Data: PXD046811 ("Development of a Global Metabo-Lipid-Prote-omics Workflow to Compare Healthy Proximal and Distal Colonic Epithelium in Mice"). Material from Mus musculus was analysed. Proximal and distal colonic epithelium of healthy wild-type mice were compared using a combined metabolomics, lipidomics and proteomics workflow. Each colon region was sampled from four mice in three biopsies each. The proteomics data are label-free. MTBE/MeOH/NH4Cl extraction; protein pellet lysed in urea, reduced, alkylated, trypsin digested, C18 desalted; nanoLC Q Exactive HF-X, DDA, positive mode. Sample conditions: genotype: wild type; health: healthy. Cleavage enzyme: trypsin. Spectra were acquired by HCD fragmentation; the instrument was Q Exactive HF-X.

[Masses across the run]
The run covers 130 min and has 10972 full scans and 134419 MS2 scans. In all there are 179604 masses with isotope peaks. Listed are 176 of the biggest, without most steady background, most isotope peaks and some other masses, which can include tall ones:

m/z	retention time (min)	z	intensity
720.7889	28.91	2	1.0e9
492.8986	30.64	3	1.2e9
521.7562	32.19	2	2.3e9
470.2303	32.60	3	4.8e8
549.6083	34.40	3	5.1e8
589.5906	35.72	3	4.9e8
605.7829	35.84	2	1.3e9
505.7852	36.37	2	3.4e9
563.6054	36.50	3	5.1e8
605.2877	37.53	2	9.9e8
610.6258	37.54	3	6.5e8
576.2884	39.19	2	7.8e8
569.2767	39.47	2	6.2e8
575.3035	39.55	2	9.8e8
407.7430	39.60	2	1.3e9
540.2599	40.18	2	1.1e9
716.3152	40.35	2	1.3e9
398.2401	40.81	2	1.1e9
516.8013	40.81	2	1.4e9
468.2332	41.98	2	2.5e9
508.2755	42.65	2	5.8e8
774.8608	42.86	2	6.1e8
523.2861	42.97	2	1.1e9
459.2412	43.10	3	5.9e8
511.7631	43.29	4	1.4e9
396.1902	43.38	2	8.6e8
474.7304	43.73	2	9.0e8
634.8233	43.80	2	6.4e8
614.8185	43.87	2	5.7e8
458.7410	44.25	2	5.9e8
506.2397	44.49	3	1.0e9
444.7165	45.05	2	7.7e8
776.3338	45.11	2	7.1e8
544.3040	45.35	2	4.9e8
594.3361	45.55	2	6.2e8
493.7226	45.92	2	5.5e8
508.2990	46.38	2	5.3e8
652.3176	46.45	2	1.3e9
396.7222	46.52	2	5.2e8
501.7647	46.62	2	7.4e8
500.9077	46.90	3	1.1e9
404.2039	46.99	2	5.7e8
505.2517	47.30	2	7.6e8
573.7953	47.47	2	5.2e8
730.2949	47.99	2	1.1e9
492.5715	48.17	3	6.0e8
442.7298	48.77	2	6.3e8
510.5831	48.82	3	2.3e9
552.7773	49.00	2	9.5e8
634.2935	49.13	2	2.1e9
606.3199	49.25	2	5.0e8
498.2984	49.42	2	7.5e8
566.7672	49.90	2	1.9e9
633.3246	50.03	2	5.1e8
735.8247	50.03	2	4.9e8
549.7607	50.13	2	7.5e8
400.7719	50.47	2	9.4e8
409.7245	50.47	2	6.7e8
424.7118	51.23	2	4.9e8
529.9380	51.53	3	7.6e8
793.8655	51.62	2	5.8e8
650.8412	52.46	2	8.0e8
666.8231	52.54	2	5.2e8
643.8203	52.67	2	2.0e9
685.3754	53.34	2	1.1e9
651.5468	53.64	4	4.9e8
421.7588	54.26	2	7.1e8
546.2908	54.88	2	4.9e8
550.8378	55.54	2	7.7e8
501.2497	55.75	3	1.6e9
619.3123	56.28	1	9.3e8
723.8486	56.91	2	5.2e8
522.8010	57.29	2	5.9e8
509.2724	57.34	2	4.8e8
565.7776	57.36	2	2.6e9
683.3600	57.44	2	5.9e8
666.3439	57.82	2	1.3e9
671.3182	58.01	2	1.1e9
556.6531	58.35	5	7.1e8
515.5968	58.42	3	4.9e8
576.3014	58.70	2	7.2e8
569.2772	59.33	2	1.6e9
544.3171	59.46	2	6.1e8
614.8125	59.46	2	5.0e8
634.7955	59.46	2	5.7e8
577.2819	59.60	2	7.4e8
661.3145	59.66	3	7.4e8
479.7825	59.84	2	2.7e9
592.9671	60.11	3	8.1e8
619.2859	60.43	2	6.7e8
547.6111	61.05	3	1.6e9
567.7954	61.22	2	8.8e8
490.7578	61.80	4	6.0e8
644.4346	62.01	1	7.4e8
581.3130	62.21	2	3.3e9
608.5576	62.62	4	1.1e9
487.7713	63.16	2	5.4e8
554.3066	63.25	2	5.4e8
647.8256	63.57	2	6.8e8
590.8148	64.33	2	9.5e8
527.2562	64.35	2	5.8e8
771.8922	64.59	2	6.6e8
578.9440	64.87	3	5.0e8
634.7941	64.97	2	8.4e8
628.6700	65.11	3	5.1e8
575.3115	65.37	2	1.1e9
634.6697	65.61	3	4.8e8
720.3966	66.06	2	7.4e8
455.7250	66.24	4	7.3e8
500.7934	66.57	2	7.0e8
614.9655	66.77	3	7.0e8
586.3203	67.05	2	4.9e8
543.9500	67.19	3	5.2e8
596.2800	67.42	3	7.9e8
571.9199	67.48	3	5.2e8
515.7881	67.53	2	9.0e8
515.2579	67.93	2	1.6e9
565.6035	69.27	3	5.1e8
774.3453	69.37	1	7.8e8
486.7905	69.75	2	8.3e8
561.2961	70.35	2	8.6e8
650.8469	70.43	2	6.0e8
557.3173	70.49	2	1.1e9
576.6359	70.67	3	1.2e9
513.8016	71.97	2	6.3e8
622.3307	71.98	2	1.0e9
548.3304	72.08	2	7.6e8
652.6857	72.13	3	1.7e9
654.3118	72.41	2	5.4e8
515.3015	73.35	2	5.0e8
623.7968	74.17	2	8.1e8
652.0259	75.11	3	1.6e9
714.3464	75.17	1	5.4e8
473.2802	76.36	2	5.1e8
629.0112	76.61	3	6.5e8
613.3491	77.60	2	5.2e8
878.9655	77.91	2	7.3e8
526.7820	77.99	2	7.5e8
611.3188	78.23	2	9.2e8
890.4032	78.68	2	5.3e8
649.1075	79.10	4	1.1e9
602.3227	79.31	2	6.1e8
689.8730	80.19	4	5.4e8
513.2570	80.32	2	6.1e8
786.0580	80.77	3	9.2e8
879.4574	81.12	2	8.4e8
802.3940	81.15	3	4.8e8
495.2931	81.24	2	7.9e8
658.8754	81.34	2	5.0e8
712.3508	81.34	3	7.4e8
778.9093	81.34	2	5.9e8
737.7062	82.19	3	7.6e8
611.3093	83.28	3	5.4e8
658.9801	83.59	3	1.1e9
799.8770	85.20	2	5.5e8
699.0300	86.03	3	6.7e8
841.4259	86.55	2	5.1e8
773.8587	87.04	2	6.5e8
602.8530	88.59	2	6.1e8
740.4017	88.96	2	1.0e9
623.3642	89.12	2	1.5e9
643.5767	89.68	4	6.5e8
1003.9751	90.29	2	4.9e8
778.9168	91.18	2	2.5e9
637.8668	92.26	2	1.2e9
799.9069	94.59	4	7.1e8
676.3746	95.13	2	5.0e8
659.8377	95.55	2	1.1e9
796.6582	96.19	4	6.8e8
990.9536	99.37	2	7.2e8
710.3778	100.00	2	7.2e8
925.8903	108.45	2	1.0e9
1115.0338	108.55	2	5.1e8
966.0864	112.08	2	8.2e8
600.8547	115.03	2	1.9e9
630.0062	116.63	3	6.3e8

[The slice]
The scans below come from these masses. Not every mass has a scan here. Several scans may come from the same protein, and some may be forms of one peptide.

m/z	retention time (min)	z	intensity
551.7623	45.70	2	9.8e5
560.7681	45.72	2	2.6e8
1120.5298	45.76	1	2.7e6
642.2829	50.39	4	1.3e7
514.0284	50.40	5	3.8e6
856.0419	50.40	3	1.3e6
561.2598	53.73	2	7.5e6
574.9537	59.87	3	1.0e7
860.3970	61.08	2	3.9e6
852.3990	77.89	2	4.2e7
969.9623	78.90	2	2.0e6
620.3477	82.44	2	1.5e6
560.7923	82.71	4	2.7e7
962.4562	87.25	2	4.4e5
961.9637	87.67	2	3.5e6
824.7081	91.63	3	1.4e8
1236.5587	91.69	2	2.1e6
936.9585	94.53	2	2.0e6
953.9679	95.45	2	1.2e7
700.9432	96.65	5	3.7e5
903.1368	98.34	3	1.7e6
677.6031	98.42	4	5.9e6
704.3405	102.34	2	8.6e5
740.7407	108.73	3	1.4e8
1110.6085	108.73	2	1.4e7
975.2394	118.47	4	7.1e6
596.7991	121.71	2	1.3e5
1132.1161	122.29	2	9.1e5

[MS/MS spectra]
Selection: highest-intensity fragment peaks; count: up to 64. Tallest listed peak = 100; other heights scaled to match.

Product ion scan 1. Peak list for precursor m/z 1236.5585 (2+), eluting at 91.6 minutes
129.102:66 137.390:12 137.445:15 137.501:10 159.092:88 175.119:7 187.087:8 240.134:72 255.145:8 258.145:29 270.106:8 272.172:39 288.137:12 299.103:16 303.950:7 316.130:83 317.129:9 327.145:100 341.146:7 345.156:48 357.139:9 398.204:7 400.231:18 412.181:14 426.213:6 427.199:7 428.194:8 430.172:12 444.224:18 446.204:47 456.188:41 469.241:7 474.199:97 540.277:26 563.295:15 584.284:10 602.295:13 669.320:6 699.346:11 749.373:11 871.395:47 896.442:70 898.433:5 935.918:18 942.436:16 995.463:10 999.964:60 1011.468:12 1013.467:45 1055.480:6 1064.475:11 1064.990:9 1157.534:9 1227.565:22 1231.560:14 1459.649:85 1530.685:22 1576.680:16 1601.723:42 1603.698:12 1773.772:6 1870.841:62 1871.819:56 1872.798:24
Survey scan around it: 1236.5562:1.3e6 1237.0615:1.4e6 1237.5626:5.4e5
Peak labels: y1 +R 175.119 | y2 +P 272.172 | y3 +Q 400.231 | y4 +Y 563.295 | y5 +W 749.373 | y6 +F 896.442 | y7 +D 1011.468 | y9 +GY 1231.560 | y11 +PM 1459.649 | y12 +A 1530.685 | y13 +A 1601.723 | y15 +GD 1773.772 | y16 +P 1870.841 | y16++ 935.918 | y17++ +K 999.964 | y18++ +E 1064.475 | y19++ +W 1157.534 | b3 +GTW 345.156 | b4 +E 474.199 | b5 +K 602.295 | b6 +P 699.346 | b8 +GD 871.395 | b9 +A 942.436 | b10 +A 1013.467 | b15 1576.680 | y2-NH3 255.145 | y18-H2O++ 1055.480 | b3-H2O 327.145 | b4-H2O 456.188 | b5-H2O 584.284 | b10-H2O 995.463 | a4 446.204 | precursor-H2O++ 1227.565 | int AAP 240.134 | int EK 258.145 | int TW 288.137 | int WE 316.130 | int PGDA 341.146 | int KPGD 398.204 | int PGDAA 412.181 | int WEK-H2O 426.213 | int WEK 444.224 | Imm-W 159.092
ID: GTWEKPGDAAPMGYDFWYQPR
Certainty: 99%
From: Methanethiol oxidase (Selenbp1, P17563)

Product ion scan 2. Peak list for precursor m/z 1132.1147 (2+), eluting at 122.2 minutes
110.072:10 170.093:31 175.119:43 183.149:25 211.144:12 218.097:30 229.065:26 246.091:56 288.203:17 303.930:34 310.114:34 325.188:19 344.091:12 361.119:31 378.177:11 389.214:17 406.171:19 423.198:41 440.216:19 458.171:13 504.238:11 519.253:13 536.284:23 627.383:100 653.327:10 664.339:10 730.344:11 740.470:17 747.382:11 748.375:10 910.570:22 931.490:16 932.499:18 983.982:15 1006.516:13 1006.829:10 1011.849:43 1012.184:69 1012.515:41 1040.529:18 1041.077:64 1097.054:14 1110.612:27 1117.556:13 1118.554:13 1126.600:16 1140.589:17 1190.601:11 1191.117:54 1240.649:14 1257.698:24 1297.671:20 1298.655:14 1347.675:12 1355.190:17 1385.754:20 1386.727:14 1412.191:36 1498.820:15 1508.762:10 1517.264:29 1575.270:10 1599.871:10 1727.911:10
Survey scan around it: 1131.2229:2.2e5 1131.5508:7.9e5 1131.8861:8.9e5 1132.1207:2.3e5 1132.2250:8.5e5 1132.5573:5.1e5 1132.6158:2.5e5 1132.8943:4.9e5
Peak labels: y1 +R 175.119 | y2 +I 288.203 | y5 +PLE 627.383 | y6 +I 740.470 | y8 +GL 910.570 | y11 +MTD 1257.698 | y12 +Q 1385.754 | y13 +L 1498.820 | y14 +T 1599.871 | y15 +Q 1727.911 | b2 +[Carbamyl]-HE 310.114 | b3 +I 423.198 | b4 +I 536.284 | b5 +Q 664.339 | b8 +TLQ 1006.516 | y11-NH3 1240.649 | b6-H2O 747.382 | b6-NH3 748.375 | Imm-H 110.072
ID: [Carbamyl]-HEIIQTLQMTDGLIPLEIR
Certainty: 85%
From: Methanethiol oxidase (Selenbp1, P17563) (or a close relative)

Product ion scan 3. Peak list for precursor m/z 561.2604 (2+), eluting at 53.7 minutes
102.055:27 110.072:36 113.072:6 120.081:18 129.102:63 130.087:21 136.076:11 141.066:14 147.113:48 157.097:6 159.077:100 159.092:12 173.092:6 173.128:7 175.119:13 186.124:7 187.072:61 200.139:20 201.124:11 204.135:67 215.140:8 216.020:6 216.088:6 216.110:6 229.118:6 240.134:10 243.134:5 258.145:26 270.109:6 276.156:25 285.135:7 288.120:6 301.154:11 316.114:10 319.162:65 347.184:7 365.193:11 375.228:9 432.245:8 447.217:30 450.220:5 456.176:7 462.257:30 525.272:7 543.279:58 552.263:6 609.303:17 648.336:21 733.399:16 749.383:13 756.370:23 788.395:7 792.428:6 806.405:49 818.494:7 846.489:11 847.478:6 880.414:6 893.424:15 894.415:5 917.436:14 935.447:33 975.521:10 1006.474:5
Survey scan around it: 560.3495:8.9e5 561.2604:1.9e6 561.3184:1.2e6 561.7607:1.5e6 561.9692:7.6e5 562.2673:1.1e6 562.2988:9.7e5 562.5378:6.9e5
Peak labels: y1 +K 147.113 | y2 +E 276.156 | y3 +V 375.228 | y4 +S 462.257 | y5 +W 648.336 | y6 +T 749.383 | y7 +G 806.405 | y8 +E 935.447 | b2 +N[Deamidated]A 187.072 | b3 +E 316.114 | y1-H2O 129.102 | y1-NH3 130.087 | y2-H2O 258.145 | y7-H2O 788.395 | y8-H2O 917.436 | b5-H2O 456.176 | a2 159.077 | a3 288.120 | int VE-CO 201.124 | int VE 229.118 | Imm-E 102.055 | Imm-W 159.092
ID: N[Deamidated]AEGTWSVEK
Certainty: 98%
From: Methanethiol oxidase (Selenbp1, P17563)

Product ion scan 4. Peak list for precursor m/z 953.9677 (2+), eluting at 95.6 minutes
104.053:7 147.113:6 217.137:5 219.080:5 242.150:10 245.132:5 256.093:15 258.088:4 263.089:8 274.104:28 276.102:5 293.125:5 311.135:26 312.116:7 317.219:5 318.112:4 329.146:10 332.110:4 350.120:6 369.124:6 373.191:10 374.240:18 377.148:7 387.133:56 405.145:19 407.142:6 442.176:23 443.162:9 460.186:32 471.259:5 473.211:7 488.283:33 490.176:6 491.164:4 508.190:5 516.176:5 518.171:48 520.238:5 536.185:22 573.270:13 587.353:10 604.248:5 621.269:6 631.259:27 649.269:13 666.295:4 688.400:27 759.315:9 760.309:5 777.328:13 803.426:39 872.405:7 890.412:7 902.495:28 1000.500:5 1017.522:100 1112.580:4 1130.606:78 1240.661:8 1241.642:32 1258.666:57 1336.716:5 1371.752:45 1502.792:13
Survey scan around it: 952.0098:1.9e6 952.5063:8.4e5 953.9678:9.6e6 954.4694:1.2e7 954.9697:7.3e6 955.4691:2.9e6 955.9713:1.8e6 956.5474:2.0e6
Peak labels: y1 +K 147.113 | y3 +GL 317.219 | y4 +G 374.240 | y5 +N 488.283 | y6 +V 587.353 | y7 +T 688.400 | y8 +D 803.426 | y9 +V 902.495 | y10 +D 1017.522 | y11 +I 1130.606 | y12 +Q 1258.666 | y13 +L 1371.752 | y14 +M 1502.792 | b3 +EGS 274.104 | b4 +M 405.145 | b5 +M 536.185 | b6 +L 649.269 | b7 +Q 777.328 | b8 +I 890.412 | y5-NH3 471.259 | y10-NH3 1000.500 | y12-H2O 1240.661 | y12-NH3 1241.642 | b3-H2O 256.093 | b4-H2O 387.133 | b5-H2O 518.171 | b6-H2O 631.259 | b7-H2O 759.315 | b7-NH3 760.309 | b8-H2O 872.405 | a4 377.148 | a5 508.190 | int ML-CO 217.137 | int SM 219.080 | int LQ 242.150 | int ML 245.132 | int MM 263.089 | int GSM 276.102 | int SMM-H2O 332.110 | int SMM 350.120 | int MLQ 373.191 | int GSMM 407.142 | Imm-M 104.053
ID: EGSMMLQIDVDTVNGGLK
Certainty: 99%
From: Methanethiol oxidase (Selenbp1, P17563)

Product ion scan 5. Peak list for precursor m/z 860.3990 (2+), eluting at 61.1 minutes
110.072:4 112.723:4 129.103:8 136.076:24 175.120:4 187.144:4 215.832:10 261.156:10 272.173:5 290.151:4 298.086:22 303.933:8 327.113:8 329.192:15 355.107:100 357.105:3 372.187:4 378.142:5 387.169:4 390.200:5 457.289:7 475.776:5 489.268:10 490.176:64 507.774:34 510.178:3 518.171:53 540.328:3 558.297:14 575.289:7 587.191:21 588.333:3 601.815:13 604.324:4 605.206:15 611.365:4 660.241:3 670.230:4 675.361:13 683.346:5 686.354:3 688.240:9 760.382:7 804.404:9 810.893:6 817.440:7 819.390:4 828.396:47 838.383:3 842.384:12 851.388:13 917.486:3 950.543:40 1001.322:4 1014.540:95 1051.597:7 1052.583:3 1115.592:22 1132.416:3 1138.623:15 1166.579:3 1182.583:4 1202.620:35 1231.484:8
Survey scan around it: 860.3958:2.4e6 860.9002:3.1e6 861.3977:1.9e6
Peak labels: y1 +R 175.120 | y2 +P 272.173 | y3 +G 329.192 | y4 +K 457.289 | y5 +M[Oxidation] 604.324 | y6 +A 675.361 | y7 +E 804.404 | y8 +L 917.486 | y9 +P 1014.540 | y9++ 507.774 | y10 +T 1115.592 | y10++ 558.297 | y11 +S 1202.620 | y11++ 601.815 | y12++ +Y 683.346 | y14++ +PG 760.382 | b3 +C[Pyro-carbamidomethyl]GP 298.086 | b4 +G 355.107 | b5 +Y 518.171 | b6 +S 605.206 | y5-CH4SO 540.328 | y6-CH4SO 611.365 | y9-CH4SO 950.543 | y9-CH4SO++ 475.776 | y10-CH4SO 1051.597 | y11-CH4SO 1138.623 | b6-H2O 587.191 | b7-H2O 688.240 | a4 327.113 | a5 490.176 | precursor-CH4SO++ 828.396 | precursor-H2O++ 851.388 | int PLEAM[Oxidation]K 686.354 | Imm-Y 136.076
ID: C[Pyro-carbamidomethyl]GPGYSTPLEAM[Oxidation]KGPR
Certainty: 75%
From: Methanethiol oxidase (Selenbp1, P17563), if the peptide is right

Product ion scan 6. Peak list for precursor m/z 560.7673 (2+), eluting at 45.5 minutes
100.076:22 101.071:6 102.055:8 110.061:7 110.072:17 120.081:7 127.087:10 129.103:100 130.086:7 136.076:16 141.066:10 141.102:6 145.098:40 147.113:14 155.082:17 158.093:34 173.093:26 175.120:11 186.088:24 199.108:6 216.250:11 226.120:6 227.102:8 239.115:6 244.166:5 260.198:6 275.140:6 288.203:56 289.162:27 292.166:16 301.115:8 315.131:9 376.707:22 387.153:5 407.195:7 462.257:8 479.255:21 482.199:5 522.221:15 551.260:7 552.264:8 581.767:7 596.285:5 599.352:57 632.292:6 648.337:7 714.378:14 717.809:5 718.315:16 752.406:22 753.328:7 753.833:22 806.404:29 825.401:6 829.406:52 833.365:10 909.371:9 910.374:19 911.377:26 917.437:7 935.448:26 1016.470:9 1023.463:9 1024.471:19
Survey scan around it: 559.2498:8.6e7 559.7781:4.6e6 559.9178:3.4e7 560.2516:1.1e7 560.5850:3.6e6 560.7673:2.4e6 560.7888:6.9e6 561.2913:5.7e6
Compared with scan 3, this peptide measures about 0.99 Da lighter. Shared peaks include scan 3's y1, y4, y5, y7 and y8. Shifted by that mass: that scan's b2 to 186.088, b3 to 315.131.
Peak labels: y1 +K 147.113 | y4 +SVE 462.257 | y5 +W 648.337 | y7 +GT 806.404 | y8 +E 935.448 | b2 +NA 186.088 | b3 +E 315.131 | y1-H2O 129.103 | y1-NH3 130.086 | y8-H2O 917.437 | a2 158.093 | Imm-E 102.055
ID: NAEGTWSVEK
Certainty: 99%
From: Methanethiol oxidase (Selenbp1, P17563)

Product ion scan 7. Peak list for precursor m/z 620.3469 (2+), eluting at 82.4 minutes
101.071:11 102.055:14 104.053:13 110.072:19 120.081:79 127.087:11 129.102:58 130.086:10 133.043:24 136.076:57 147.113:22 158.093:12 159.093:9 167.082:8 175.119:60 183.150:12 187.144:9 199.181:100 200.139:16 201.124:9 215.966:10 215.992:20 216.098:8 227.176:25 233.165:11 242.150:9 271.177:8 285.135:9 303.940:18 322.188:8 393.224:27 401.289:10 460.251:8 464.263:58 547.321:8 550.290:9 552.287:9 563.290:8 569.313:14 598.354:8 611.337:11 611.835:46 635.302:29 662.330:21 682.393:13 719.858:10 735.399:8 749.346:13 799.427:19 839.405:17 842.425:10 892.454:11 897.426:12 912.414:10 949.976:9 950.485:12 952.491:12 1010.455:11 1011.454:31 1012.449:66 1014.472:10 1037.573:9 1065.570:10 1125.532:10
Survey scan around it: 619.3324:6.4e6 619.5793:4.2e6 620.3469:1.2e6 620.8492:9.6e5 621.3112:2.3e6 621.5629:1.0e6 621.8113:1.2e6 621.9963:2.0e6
Peak labels: y1 +R 175.119 | y3 +LL 401.289 | b5 563.290 | b7 +FE 839.405 | b8 +L 952.491 | b9 +L 1065.570 | y1-NH3 158.093 | y2-NH3 271.177 | a9 1037.573 | precursor-H2O++ 611.337 | precursor-NH3++ 611.835 | Imm-E 102.055 | Imm-F 120.081 | Imm-Y 136.076
ID: RSGYVFELLR
Certainty: 90%
From: Histidine-rich glycoprotein (Hrg, Q9ESB3)

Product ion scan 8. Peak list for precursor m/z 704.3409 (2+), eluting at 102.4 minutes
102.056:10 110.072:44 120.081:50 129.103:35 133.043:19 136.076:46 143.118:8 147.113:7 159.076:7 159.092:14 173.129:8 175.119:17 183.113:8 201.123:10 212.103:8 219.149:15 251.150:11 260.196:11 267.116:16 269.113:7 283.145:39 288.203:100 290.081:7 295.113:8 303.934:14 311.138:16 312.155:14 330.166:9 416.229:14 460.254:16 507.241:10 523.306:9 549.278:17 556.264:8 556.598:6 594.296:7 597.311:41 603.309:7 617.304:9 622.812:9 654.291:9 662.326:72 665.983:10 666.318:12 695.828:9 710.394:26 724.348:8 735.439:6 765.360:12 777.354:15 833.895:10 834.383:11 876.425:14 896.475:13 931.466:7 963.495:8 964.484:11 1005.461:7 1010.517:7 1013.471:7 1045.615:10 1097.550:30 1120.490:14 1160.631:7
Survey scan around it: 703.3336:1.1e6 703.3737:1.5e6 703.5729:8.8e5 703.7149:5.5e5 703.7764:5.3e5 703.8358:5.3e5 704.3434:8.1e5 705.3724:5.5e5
Peak labels: y1 +R 175.119 | y2 +I 288.203 | y4 +GD 460.254 | y5 +H 597.311 | y6 +L 710.394 | y7 +W 896.475 | y8 +N 1010.517 | y9 +S 1097.550 | y9++ 549.278 | y10++ +F 622.812 | b2 +YF 311.138 | b8 1005.461 | b9 +D 1120.490 | a2 283.145 | precursor-NH3++ 695.828 | int LH 251.150 | Imm-H 110.072 | Imm-F 120.081 | Imm-Y 136.076 | Imm-W 159.092
ID: YFSNWLHGDIR
Certainty: 99%
From: Methanethiol oxidase (Selenbp1, P17563) (or a close relative)

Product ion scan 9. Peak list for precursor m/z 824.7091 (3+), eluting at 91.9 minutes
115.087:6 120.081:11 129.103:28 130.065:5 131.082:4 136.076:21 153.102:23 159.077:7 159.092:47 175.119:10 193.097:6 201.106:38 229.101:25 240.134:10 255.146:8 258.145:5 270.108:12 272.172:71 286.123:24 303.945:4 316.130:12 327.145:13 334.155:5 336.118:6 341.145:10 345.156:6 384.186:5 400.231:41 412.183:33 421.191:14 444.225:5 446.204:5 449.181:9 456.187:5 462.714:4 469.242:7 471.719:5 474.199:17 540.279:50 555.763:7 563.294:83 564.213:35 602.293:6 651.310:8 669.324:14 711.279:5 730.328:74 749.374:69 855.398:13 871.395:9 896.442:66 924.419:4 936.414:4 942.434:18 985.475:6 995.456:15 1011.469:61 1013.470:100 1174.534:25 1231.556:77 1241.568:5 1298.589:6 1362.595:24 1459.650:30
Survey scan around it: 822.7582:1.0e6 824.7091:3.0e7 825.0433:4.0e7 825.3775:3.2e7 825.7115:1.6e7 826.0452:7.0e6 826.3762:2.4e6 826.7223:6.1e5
Same neutral mass as scan 1, in a different charge state and at about the same time. Shared peaks include scan 1's y2, y3, y4, y5, y6, y7, y9 and y11.
Peak labels: y1 +R 175.119 | y2 +P 272.172 | y3 +Q 400.231 | y4 +Y 563.294 | y5 +W 749.374 | y6 +F 896.442 | y7 +D 1011.469 | y8 +Y 1174.534 | y9 +G 1231.556 | y10 +M 1362.595 | y11 +P 1459.650 | y11++ 730.328 | b2 +GT 159.077 | b3 +W 345.156 | b4 +E 474.199 | b5 +K 602.293 | b8 +PGD 871.395 | b9 +A 942.434 | b9++ 471.719 | b10 +A 1013.470 | b11++ +P 555.763 | b12 +M 1241.568 | b13 +G 1298.589 | y2-NH3 255.146 | b3-H2O 327.145 | b4-H2O 456.187 | b9-H2O 924.419 | b9-H2O++ 462.714 | b10-H2O 995.456 | a2 131.082 | a4 446.204 | a10 985.475 | int PM-CO 201.106 | int PM 229.101 | int AAP 240.134 | int EK 258.145 | int PGD 270.108 | int PMG 286.123 | int WE 316.130 | int FW 334.155 | int GYD 336.118 | int PGDA 341.145 | int PGDAA 412.183 | int WEK 444.225 | int DFW 449.181 | int PMGYD 564.213 | int PMGYDF 711.279 | Imm-F 120.081 | Imm-Y 136.076 | Imm-W 159.092
ID: GTWEKPGDAAPMGYDFWYQPR
Certainty: 99%
From: Methanethiol oxidase (Selenbp1, P17563)

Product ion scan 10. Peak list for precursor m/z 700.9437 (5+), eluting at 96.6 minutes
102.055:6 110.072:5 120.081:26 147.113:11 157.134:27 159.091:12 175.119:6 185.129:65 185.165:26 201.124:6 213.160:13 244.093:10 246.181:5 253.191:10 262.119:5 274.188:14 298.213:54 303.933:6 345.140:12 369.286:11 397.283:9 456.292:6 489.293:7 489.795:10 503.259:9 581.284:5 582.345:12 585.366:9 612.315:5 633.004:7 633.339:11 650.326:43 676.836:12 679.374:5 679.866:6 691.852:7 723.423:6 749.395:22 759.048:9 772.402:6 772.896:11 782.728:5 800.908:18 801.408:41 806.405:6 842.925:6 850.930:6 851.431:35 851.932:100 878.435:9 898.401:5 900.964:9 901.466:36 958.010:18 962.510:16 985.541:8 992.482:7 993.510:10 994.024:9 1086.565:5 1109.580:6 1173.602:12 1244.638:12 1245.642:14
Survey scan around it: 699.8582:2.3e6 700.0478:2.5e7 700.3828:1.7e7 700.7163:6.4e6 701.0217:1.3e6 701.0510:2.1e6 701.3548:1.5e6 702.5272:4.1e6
Peak labels: y1 +R 175.119 | y21+++ 759.048 | y22++ +A 1173.602 | y22+++ 782.728 | y23+++ +A 806.405 | b5 581.284 | b8 +STE 898.401 | b18++ 992.482 | y13-H2O++ 676.836 | Imm-E 102.055 | Imm-H 110.072 | Imm-F 120.081 | Imm-W 159.091
ID: HNVMVSTEWAAPNVFKDGFNPAHVEAGLYGSR
Certainty: 50%
From: Methanethiol oxidase (Selenbp1, P17563) (or a close relative), if the peptide is right

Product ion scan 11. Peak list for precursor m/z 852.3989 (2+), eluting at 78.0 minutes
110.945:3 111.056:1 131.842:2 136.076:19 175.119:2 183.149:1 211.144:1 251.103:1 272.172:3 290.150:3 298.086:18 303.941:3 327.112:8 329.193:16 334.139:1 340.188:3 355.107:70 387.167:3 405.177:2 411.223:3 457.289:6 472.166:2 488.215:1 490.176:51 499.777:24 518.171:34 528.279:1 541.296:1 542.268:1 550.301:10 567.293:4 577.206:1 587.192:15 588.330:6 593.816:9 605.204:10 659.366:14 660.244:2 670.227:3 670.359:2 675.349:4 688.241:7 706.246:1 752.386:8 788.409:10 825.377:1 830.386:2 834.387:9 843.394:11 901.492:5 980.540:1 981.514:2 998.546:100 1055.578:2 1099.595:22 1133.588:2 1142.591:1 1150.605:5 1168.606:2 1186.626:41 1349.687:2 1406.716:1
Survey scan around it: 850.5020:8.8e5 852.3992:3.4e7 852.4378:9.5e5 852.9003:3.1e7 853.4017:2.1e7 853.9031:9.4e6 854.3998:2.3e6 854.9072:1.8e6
Peak labels: y1 +R 175.119 | y2 +P 272.172 | y3 +G 329.193 | y4 +K 457.289 | y5 +M 588.330 | y6 +A 659.366 | y7 +E 788.409 | y8 +L 901.492 | y9 +P 998.546 | y9++ 499.777 | y10 +T 1099.595 | y10++ 550.301 | y11 +S 1186.626 | y11++ 593.816 | y12 +Y 1349.687 | y12++ 675.349 | y13 +G 1406.716 | y14++ +P 752.386 | b3 +C[Pyro-carbamidomethyl]GP 298.086 | b4 +G 355.107 | b5 +Y 518.171 | b6 +S 605.204 | b7 +T 706.246 | y9-H2O 980.540 | y9-NH3 981.514 | y10-H2O++ 541.296 | y11-H2O 1168.606 | b6-H2O 587.192 | b7-H2O 688.241 | a4 327.112 | a5 490.176 | a6 577.206 | precursor-H2O++ 843.394 | int PL-CO 183.149 | int PL 211.144 | int YS 251.103 | int PLE 340.188 | int PGYS 405.177 | int PLEA 411.223 | int PLEAM 542.268 | int PLEAMK 670.359 | Imm-Y 136.076
ID: C[Pyro-carbamidomethyl]GPGYSTPLEAMKGPR
Certainty: 75%
From: Methanethiol oxidase (Selenbp1, P17563), if the peptide is right

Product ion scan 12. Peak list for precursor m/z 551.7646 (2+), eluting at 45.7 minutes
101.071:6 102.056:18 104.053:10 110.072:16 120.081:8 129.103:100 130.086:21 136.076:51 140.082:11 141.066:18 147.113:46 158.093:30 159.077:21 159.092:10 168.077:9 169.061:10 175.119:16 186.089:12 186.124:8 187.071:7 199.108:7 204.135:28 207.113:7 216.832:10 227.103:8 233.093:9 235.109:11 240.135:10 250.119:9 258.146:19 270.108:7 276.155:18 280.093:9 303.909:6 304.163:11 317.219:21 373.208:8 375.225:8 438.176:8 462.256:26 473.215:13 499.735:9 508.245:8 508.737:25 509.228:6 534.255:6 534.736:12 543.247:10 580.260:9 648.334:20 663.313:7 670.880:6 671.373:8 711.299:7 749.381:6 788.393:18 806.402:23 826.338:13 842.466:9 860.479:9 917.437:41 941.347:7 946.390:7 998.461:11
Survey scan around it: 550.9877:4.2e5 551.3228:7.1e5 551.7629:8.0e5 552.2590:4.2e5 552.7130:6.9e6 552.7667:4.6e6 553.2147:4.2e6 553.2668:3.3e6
Against scan 6, this peptide measures about 18.01 Da lighter. Recurring here: that scan's b2, y1, y4, y5 and y7. Shifted by that mass: that scan's y8 to 917.437.
Peak labels: y1 +K 147.113 | y2 +E 276.155 | y3 +V 375.225 | y4 +S 462.256 | y5 +W 648.334 | y6 +T 749.381 | y7 +G 806.402 | y8 +E[Dehydrated] 917.437 | b2 +NA 186.089 | y1-H2O 129.103 | y1-NH3 130.086 | y2-H2O 258.146 | y7-H2O 788.393 | b2-H2O 168.077 | b2-NH3 169.061 | b3-NH3 280.093 | a2 158.093 | precursor-NH3++ 543.247 | int E[Dehydrated]GT 270.108 | Imm-E 102.056 | Imm-W 159.092
ID: NAE[Dehydrated]GTWSVEK
Certainty: 90%
From: Methanethiol oxidase (Selenbp1, P17563)

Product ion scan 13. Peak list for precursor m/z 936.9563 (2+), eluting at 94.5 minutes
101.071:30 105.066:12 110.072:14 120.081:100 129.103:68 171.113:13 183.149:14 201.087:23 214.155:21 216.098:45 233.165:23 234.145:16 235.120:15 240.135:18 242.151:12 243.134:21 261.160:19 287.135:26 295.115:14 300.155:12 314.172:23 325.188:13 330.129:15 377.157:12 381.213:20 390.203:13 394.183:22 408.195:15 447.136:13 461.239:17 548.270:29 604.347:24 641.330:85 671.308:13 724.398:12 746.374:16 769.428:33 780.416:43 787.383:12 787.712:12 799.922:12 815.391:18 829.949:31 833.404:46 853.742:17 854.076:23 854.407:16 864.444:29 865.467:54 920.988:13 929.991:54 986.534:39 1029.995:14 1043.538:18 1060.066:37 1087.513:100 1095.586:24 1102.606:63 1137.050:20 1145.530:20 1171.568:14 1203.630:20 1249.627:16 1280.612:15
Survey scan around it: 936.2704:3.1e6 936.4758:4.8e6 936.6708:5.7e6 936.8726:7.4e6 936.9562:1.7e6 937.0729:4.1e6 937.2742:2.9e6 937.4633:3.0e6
Peak labels: no ion series assigned
ID: unknown

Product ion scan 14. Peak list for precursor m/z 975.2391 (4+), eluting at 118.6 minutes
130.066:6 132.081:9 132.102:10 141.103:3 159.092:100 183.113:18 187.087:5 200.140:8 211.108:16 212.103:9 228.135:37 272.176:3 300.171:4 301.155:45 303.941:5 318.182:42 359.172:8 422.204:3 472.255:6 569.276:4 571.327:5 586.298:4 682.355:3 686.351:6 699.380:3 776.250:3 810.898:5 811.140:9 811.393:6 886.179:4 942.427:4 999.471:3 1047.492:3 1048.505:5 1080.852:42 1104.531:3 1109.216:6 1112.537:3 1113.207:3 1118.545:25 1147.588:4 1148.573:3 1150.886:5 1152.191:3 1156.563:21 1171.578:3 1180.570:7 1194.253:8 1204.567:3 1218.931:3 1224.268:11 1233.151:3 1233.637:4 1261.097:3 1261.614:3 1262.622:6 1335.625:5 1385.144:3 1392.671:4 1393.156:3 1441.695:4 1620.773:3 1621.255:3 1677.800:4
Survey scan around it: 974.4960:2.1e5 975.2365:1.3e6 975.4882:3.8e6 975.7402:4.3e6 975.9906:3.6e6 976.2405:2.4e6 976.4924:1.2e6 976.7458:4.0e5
Peak labels: y1 +I 132.102 | y2 +W 318.182 | y23++ 1262.622 | y33+++ 1224.268 | b2 +LN 228.135 | b5 +PNF 586.298 | b6 +L 699.380 | b32+++ 1156.563 | b33+++ +I 1194.253 | y2-H2O 300.171 | b2-NH3 211.108 | b4-NH3 422.204 | b5-NH3 569.276 | b6-NH3 682.355 | a2 200.140 | int NP 212.103 | int PNF 359.172 | int PNFL 472.255 | int PNFLV 571.327 | int PNFLVD 686.351 | Imm-W 159.092
ID: LNPNFLVDFGKEPLGPALAHELRYPGGDC[Carbamidomethyl]SSDIWI
Certainty: 60%
From: Methanethiol oxidase (Selenbp1, P17563) (or a close relative), if the peptide is right

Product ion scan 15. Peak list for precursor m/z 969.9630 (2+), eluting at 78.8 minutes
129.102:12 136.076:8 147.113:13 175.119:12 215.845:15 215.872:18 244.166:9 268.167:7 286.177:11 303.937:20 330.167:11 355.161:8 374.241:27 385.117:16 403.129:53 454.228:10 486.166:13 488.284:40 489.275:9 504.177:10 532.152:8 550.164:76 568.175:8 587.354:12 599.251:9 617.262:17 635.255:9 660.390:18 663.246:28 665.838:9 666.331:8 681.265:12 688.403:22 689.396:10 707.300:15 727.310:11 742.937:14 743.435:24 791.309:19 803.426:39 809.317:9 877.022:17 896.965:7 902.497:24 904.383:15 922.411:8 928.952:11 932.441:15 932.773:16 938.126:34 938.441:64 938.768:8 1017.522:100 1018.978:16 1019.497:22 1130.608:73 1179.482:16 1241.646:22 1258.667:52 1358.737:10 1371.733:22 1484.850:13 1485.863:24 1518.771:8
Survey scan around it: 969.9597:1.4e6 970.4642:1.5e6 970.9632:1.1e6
Relative to scan 4, this peptide measures about 31.99 Da heavier. Recurring here: that scan's y5, y6, y7, y8, y9, y10, y11 and y12. Shifted by that mass: scan 4's b5 to 568.175, b6 to 681.265, b7 to 809.317, b8 to 922.411.
Peak labels: y1 +K 147.113 | y4 +GGL 374.241 | y5 +N 488.284 | y6 +V 587.354 | y7 +T 688.403 | y8 +D 803.426 | y9 +V 902.497 | y10 +D 1017.522 | y11 +I 1130.608 | y12 +Q 1258.667 | y14 +M[Oxidation]L 1518.771 | b5 568.175 | b6 +L 681.265 | b7 +Q 809.317 | b8 +I 922.411 | y1-H2O 129.102 | y12-NH3 1241.646 | b4-H2O 403.129 | b5-CH4SO 504.177 | b5-H2O 550.164 | b6-CH4SO 617.262 | b6-H2O 663.246 | b7-H2O 791.309 | b8-H2O 904.383
ID: EGSM[Oxidation]M[Oxidation]LQIDVDTVNGGLK
Certainty: 99%
From: Methanethiol oxidase (Selenbp1, P17563)

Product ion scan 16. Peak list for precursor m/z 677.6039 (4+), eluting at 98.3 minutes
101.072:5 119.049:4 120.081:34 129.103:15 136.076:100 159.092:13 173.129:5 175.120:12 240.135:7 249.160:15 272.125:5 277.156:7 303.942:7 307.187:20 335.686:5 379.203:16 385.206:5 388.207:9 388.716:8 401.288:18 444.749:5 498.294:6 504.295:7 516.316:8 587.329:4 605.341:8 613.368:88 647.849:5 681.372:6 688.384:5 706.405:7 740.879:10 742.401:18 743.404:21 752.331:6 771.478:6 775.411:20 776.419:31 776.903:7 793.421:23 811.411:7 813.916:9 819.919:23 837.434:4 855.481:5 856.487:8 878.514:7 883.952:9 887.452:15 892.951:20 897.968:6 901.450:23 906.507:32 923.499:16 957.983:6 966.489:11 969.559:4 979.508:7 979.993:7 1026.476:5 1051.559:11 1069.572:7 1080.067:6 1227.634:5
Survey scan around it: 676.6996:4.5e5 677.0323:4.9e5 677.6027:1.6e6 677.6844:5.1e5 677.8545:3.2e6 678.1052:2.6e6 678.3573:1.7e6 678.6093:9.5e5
Peak labels: y1 +R 175.120 | y3 +LI 401.288 | y4 +D 516.316 | y5 +P 613.368 | y5++ 307.187 | y6++ +Y 388.716 | y7 +F 923.499 | y8 +Q 1051.559 | y10++ +DK 647.849 | y11++ +W 740.879 | y13++ +SA 819.919 | y14++ +Y 901.450 | y15++ +L 957.983 | b4 504.295 | b5 +T 605.341 | b7 +TS 793.421 | b8 +L 906.507 | b9 +Y 1069.572 | b11 +SA 1227.634 | b15++ 892.951 | b16++ +F 966.489 | y13-NH3++ 811.411 | b5-H2O 587.329 | b6-H2O 688.384 | b7-H2O 775.411 | b7-H2O++ 388.207 | b8-H2O++ 444.749 | b15-H2O++ 883.952 | a8 878.514 | int LY-CO 249.160 | int LY 277.156 | Imm-Q 101.072 | Imm-F 120.081 | Imm-Y 136.076 | Imm-W 159.092
ID: RLYATTSLYSAWDKQFYPDLIR
Certainty: 99%
From: Methanethiol oxidase (Selenbp1, P17563)
Probably mixed in: AAELLLPAAAAWR [z=2] - b3 272.125 | b4 385.206 | b5 498.294 | y7 742.401 | y8 855.481

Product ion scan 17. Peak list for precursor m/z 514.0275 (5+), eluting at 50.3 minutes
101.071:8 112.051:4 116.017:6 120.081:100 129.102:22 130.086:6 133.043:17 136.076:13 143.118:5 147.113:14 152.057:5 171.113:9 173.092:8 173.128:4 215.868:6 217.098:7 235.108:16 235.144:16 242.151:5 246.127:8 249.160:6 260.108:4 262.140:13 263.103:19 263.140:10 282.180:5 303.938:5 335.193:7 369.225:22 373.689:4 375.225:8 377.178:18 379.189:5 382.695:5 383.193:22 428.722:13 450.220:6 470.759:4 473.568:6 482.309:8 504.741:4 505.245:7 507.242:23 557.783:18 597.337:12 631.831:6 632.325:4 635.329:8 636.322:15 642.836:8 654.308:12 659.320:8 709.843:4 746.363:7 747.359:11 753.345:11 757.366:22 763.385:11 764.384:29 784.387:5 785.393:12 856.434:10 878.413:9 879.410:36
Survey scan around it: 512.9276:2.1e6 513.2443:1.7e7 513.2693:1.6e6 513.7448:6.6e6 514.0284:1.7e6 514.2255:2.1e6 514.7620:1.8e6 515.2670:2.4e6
Peak labels: y1 +K 147.113 | y3 +ST 335.193 | y4 +D 450.220 | y5 +G 507.242 | y6 +F 654.308 | b11++ 659.320 | b12++ +T 709.843 | b12+++ 473.568 | y1-H2O 129.102 | y1-NH3 130.086 | y4-NH3++ 217.098 | b7-NH3 856.434 | b7-NH3++ 428.722 | Imm-F 120.081 | Imm-C(cam) 133.043
ID: LKDELHHSGWNTC[Carbamidomethyl]SSC[Carbamidomethyl]FGDSTK
Certainty: 90%
From: Methanethiol oxidase (Selenbp1, P17563) (or a close relative)

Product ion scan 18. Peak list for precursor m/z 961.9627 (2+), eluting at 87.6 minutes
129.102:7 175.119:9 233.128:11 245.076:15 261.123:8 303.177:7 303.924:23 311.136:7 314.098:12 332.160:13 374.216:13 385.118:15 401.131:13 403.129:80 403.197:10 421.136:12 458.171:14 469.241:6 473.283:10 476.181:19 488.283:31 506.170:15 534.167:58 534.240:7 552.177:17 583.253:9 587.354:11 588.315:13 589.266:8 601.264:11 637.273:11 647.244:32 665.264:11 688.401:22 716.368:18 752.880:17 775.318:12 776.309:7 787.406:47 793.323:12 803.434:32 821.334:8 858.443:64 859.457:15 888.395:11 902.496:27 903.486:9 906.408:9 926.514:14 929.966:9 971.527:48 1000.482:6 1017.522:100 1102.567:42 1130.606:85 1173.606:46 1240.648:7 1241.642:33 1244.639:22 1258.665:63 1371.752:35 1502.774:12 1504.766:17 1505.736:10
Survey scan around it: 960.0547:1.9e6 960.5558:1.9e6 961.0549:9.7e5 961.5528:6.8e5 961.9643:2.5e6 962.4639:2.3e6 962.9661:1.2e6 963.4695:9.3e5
Compared with scan 15, the neutral mass is about 16.00 Da lighter. Recurring here: that scan's y5, y6, y7, y8, y9, y10, y11 and y12. Moved by the same mass: that scan's b5 to 552.177, b6 to 665.264, b7 to 793.323, b8 to 906.408, y14 to 1502.774.
Peak labels: y5 488.283 | y6 +V 587.354 | y7 +T 688.401 | y8 +D 803.434 | y9 +V 902.496 | y10 +D 1017.522 | y11 +I 1130.606 | y12 +Q 1258.665 | y13 +L 1371.752 | y14 +M 1502.774 | b4 421.136 | b5 +M 552.177 | b6 +L 665.264 | b7 +Q 793.323 | b8 +I 906.408 | y1-H2O 129.102 | y12-H2O 1240.648 | y12-NH3 1241.642 | b4-H2O 403.129 | b5-H2O 534.167 | b6-CH4SO 601.264 | b7-H2O 775.318 | b8-H2O 888.395 | a6 637.273 | precursor-CH4SO++ 929.966
ID: EGSM[Oxidation]MLQIDVDTVNGGLK
Certainty: 99%
From: Methanethiol oxidase (Selenbp1, P17563)

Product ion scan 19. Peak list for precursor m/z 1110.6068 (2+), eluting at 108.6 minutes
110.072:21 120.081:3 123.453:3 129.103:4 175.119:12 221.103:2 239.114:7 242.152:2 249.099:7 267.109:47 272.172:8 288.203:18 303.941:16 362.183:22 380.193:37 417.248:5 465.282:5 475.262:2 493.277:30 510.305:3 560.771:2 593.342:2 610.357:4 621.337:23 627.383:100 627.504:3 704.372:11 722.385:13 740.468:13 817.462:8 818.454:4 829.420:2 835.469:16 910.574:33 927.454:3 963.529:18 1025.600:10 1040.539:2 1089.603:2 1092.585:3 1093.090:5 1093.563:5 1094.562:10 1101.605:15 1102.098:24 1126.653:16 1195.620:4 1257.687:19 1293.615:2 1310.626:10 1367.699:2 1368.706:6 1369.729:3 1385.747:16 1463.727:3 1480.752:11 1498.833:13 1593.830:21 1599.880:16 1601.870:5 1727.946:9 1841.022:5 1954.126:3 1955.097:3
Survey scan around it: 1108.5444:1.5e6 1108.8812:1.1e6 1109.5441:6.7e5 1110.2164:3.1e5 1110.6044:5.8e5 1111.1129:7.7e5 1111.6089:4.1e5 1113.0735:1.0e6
Against scan 2, the neutral mass is about 43.02 Da lighter. The peaks in common include that scan's y5, y6, y8, y11, y12, y13, y14 and y15. Moved by the same mass: scan 2's b3 to 380.193, b4 to 493.277, b5 to 621.337.
Peak labels: y1 +R 175.119 | y2 +I 288.203 | y3 +E 417.248 | y5 +PL 627.383 | y6 +I 740.468 | y8 +GL 910.574 | y9 +D 1025.600 | y10 +T 1126.653 | y11 +M 1257.687 | y12 +Q 1385.747 | y13 +L 1498.833 | y14 +T 1599.880 | y15 +Q 1727.946 | y16 +I 1841.022 | b2 +HE 267.109 | b3 +I 380.193 | b4 +I 493.277 | b5 +Q 621.337 | b6 +T 722.385 | b7 +L 835.469 | b8 +Q 963.529 | b9 +M 1094.562 | b10 +T 1195.620 | b13 +DGL 1480.752 | b14 +I 1593.830 | y5-NH3 610.357 | b2-H2O 249.099 | b3-H2O 362.183 | b4-H2O 475.262 | b6-H2O 704.372 | b7-H2O 817.462 | b11-NH3 1293.615 | b13-NH3 1463.727 | a2 239.114 | a4 465.282 | a5 593.342 | precursor-H2O++ 1101.605 | precursor-NH3++ 1102.098 | int IQ 242.152 | Imm-H 110.072
ID: HEIIQTLQMTDGLIPLEIR
Certainty: 99%
From: Methanethiol oxidase (Selenbp1, P17563) (or a close relative)

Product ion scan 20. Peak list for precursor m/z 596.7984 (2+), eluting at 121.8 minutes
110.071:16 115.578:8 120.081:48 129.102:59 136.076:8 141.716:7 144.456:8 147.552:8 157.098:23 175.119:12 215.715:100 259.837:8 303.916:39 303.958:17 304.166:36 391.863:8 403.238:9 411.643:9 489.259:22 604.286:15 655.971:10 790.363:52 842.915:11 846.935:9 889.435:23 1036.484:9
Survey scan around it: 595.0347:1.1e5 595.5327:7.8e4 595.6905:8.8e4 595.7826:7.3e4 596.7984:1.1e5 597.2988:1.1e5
Peak labels: y1 +R 175.119 | y3 +WQ 489.259 | y4 +D 604.286 | y5 +W 790.363 | y6 +V 889.435 | b1 +[Carbamyl]-I 157.098 | b2 +F 304.166 | b3 +V 403.238 | a1 129.102 | Imm-F 120.081
ID: [Carbamyl]-IFVWDWQR
Certainty: 90%
From: Methanethiol oxidase (Selenbp1, P17563) (or a close relative)

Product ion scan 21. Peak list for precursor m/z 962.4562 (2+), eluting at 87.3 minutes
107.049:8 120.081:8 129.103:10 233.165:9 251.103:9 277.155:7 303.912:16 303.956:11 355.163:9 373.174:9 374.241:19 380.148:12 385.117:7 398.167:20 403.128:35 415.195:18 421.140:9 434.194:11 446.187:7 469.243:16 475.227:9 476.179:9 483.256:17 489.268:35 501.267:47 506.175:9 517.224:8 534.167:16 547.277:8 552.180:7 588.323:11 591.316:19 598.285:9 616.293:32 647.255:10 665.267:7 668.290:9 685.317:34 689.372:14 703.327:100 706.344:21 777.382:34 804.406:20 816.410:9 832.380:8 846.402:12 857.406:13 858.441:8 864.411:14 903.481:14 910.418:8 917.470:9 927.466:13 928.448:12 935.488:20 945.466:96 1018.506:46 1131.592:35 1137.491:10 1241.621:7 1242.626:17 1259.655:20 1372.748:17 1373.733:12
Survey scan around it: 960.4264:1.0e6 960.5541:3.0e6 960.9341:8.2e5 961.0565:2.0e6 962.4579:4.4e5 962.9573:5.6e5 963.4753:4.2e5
Relative to scan 18, the neutral mass is about 0.99 Da heavier. Recurring here: scan 18's b4, b5 and b6. Shifted by that mass: that scan's y5 to 489.268, y8 to 804.406, y9 to 903.481, y10 to 1018.506, y11 to 1131.592.
Peak labels: y4 374.241 | y5 +N[Deamidated] 489.268 | y8 +DTV 804.406 | y9 +V 903.481 | y10 +D 1018.506 | y11 +I 1131.592 | y12 +Q 1259.655 | y13 +L 1372.748 | b4 421.140 | b5 +M 552.180 | b6 +L 665.267 | y1-H2O 129.103 | y12-NH3 1242.626 | b4-H2O 403.128 | b5-H2O 534.167 | b6-H2O 647.255 | int TVN[Deamidated]G 373.174
ID: EGSM[Oxidation]MLQIDVDTVN[Deamidated]GGLK
Certainty: 99%
From: Methanethiol oxidase (Selenbp1, P17563)

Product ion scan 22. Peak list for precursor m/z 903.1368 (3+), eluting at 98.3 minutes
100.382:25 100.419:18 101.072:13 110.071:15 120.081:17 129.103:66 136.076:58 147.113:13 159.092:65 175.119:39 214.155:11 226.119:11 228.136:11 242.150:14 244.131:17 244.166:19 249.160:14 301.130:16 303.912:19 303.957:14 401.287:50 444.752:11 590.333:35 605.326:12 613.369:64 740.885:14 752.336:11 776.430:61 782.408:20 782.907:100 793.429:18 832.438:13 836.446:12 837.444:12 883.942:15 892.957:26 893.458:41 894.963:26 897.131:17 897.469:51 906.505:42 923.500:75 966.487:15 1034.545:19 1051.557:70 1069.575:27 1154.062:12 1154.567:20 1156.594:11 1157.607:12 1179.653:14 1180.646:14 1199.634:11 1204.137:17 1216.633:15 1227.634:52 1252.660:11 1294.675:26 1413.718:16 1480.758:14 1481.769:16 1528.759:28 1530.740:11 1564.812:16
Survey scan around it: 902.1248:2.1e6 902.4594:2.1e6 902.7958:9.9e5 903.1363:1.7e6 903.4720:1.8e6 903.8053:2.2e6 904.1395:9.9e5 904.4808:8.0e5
Same neutral mass as scan 16, at another charge and at about the same time. The peaks in common include that scan's b15++, b16++, y1, y3, y5, y7, y8 and y11++.
Peak labels: y1 +R 175.119 | y3 +LI 401.287 | y5 +PD 613.369 | y6 +Y 776.430 | y7 +F 923.500 | y8 +Q 1051.557 | y9 +K 1179.653 | y9++ 590.333 | y10 +D 1294.675 | y11 +W 1480.758 | y11++ 740.885 | b7 793.429 | b8 +L 906.505 | b9 +Y 1069.575 | b10 +S 1156.594 | b11 +A 1227.634 | b12 +W 1413.718 | b13 +D 1528.759 | b15++ +KQ 892.957 | b16++ +F 966.487 | b19++ +YPD 1154.062 | b8-H2O++ 444.752 | b15-H2O++ 883.942 | precursor-H2O+++ 897.131 | precursor-NH3+++ 897.469 | int DK 244.131 | Imm-Q 101.072 | Imm-F 120.081 | Imm-Y 136.076 | Imm-W 159.092 | b15++ isotope 893.458 | b19++ isotope 1154.567 | b10 isotope 1157.607 | y9 isotope 1180.646 | y11 isotope 1481.769
ID: RLYATTSLYSAWDKQFYPDLIR
Certainty: 99%
From: Methanethiol oxidase (Selenbp1, P17563)

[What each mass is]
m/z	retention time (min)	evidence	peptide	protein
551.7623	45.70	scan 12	NAE[Dehydrated]GTWSVEK	Selenbp1
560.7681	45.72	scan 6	NAEGTWSVEK	Selenbp1
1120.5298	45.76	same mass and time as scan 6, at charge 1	NAEGTWSVEK	Selenbp1
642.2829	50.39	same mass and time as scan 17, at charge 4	LKDELHHSGWNTC[Carbamidomethyl]SSC[Carbamidomethyl]FGDSTK	Selenbp1 (or a close relative)
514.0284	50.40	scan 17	LKDELHHSGWNTC[Carbamidomethyl]SSC[Carbamidomethyl]FGDSTK	Selenbp1 (or a close relative)
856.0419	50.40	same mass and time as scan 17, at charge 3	LKDELHHSGWNTC[Carbamidomethyl]SSC[Carbamidomethyl]FGDSTK	Selenbp1 (or a close relative)
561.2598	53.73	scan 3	N[Deamidated]AEGTWSVEK	Selenbp1
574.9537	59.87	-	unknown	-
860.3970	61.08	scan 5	C[Pyro-carbamidomethyl]GPGYSTPLEAM[Oxidation]KGPR (uncertain)	Selenbp1, if the peptide is right
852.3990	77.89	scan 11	C[Pyro-carbamidomethyl]GPGYSTPLEAMKGPR (uncertain)	Selenbp1, if the peptide is right
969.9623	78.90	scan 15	EGSM[Oxidation]M[Oxidation]LQIDVDTVNGGLK	Selenbp1
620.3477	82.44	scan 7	RSGYVFELLR	Hrg
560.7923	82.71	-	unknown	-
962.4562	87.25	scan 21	EGSM[Oxidation]MLQIDVDTVN[Deamidated]GGLK	Selenbp1
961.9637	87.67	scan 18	EGSM[Oxidation]MLQIDVDTVNGGLK	Selenbp1
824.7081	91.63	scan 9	GTWEKPGDAAPMGYDFWYQPR	Selenbp1
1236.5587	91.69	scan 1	GTWEKPGDAAPMGYDFWYQPR	Selenbp1
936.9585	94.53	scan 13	unknown	-
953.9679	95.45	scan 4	EGSMMLQIDVDTVNGGLK	Selenbp1
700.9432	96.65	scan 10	HNVMVSTEWAAPNVFKDGFNPAHVEAGLYGSR (only a guess)	Selenbp1 (or a close relative), if the peptide is right
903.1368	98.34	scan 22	RLYATTSLYSAWDKQFYPDLIR	Selenbp1
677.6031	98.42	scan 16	RLYATTSLYSAWDKQFYPDLIR	Selenbp1
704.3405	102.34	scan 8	YFSNWLHGDIR	Selenbp1 (or a close relative)
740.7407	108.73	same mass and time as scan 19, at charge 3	HEIIQTLQMTDGLIPLEIR	Selenbp1 (or a close relative)
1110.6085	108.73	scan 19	HEIIQTLQMTDGLIPLEIR	Selenbp1 (or a close relative)
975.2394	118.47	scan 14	LNPNFLVDFGKEPLGPALAHELRYPGGDC[Carbamidomethyl]SSDIWI (uncertain)	Selenbp1 (or a close relative), if the peptide is right
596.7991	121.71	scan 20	[Carbamyl]-IFVWDWQR	Selenbp1 (or a close relative)
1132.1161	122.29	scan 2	[Carbamyl]-HEIIQTLQMTDGLIPLEIR	Selenbp1 (or a close relative)

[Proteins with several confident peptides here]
- Scans 1, 2, 3, 4, 6, 8, 9, 12, 15, 16, 17, 18, 19, 20, 21 and 22: 8 peptides of Methanethiol oxidase (Selenbp1, P17563). These scans cover residues 68-89, 175-195, 228-254, 280-289, 323-333 and 398-437 of its 472 residues. 4 of the peptides could also come from a close relative. Scans 5, 10, 11 and 14 may belong here too.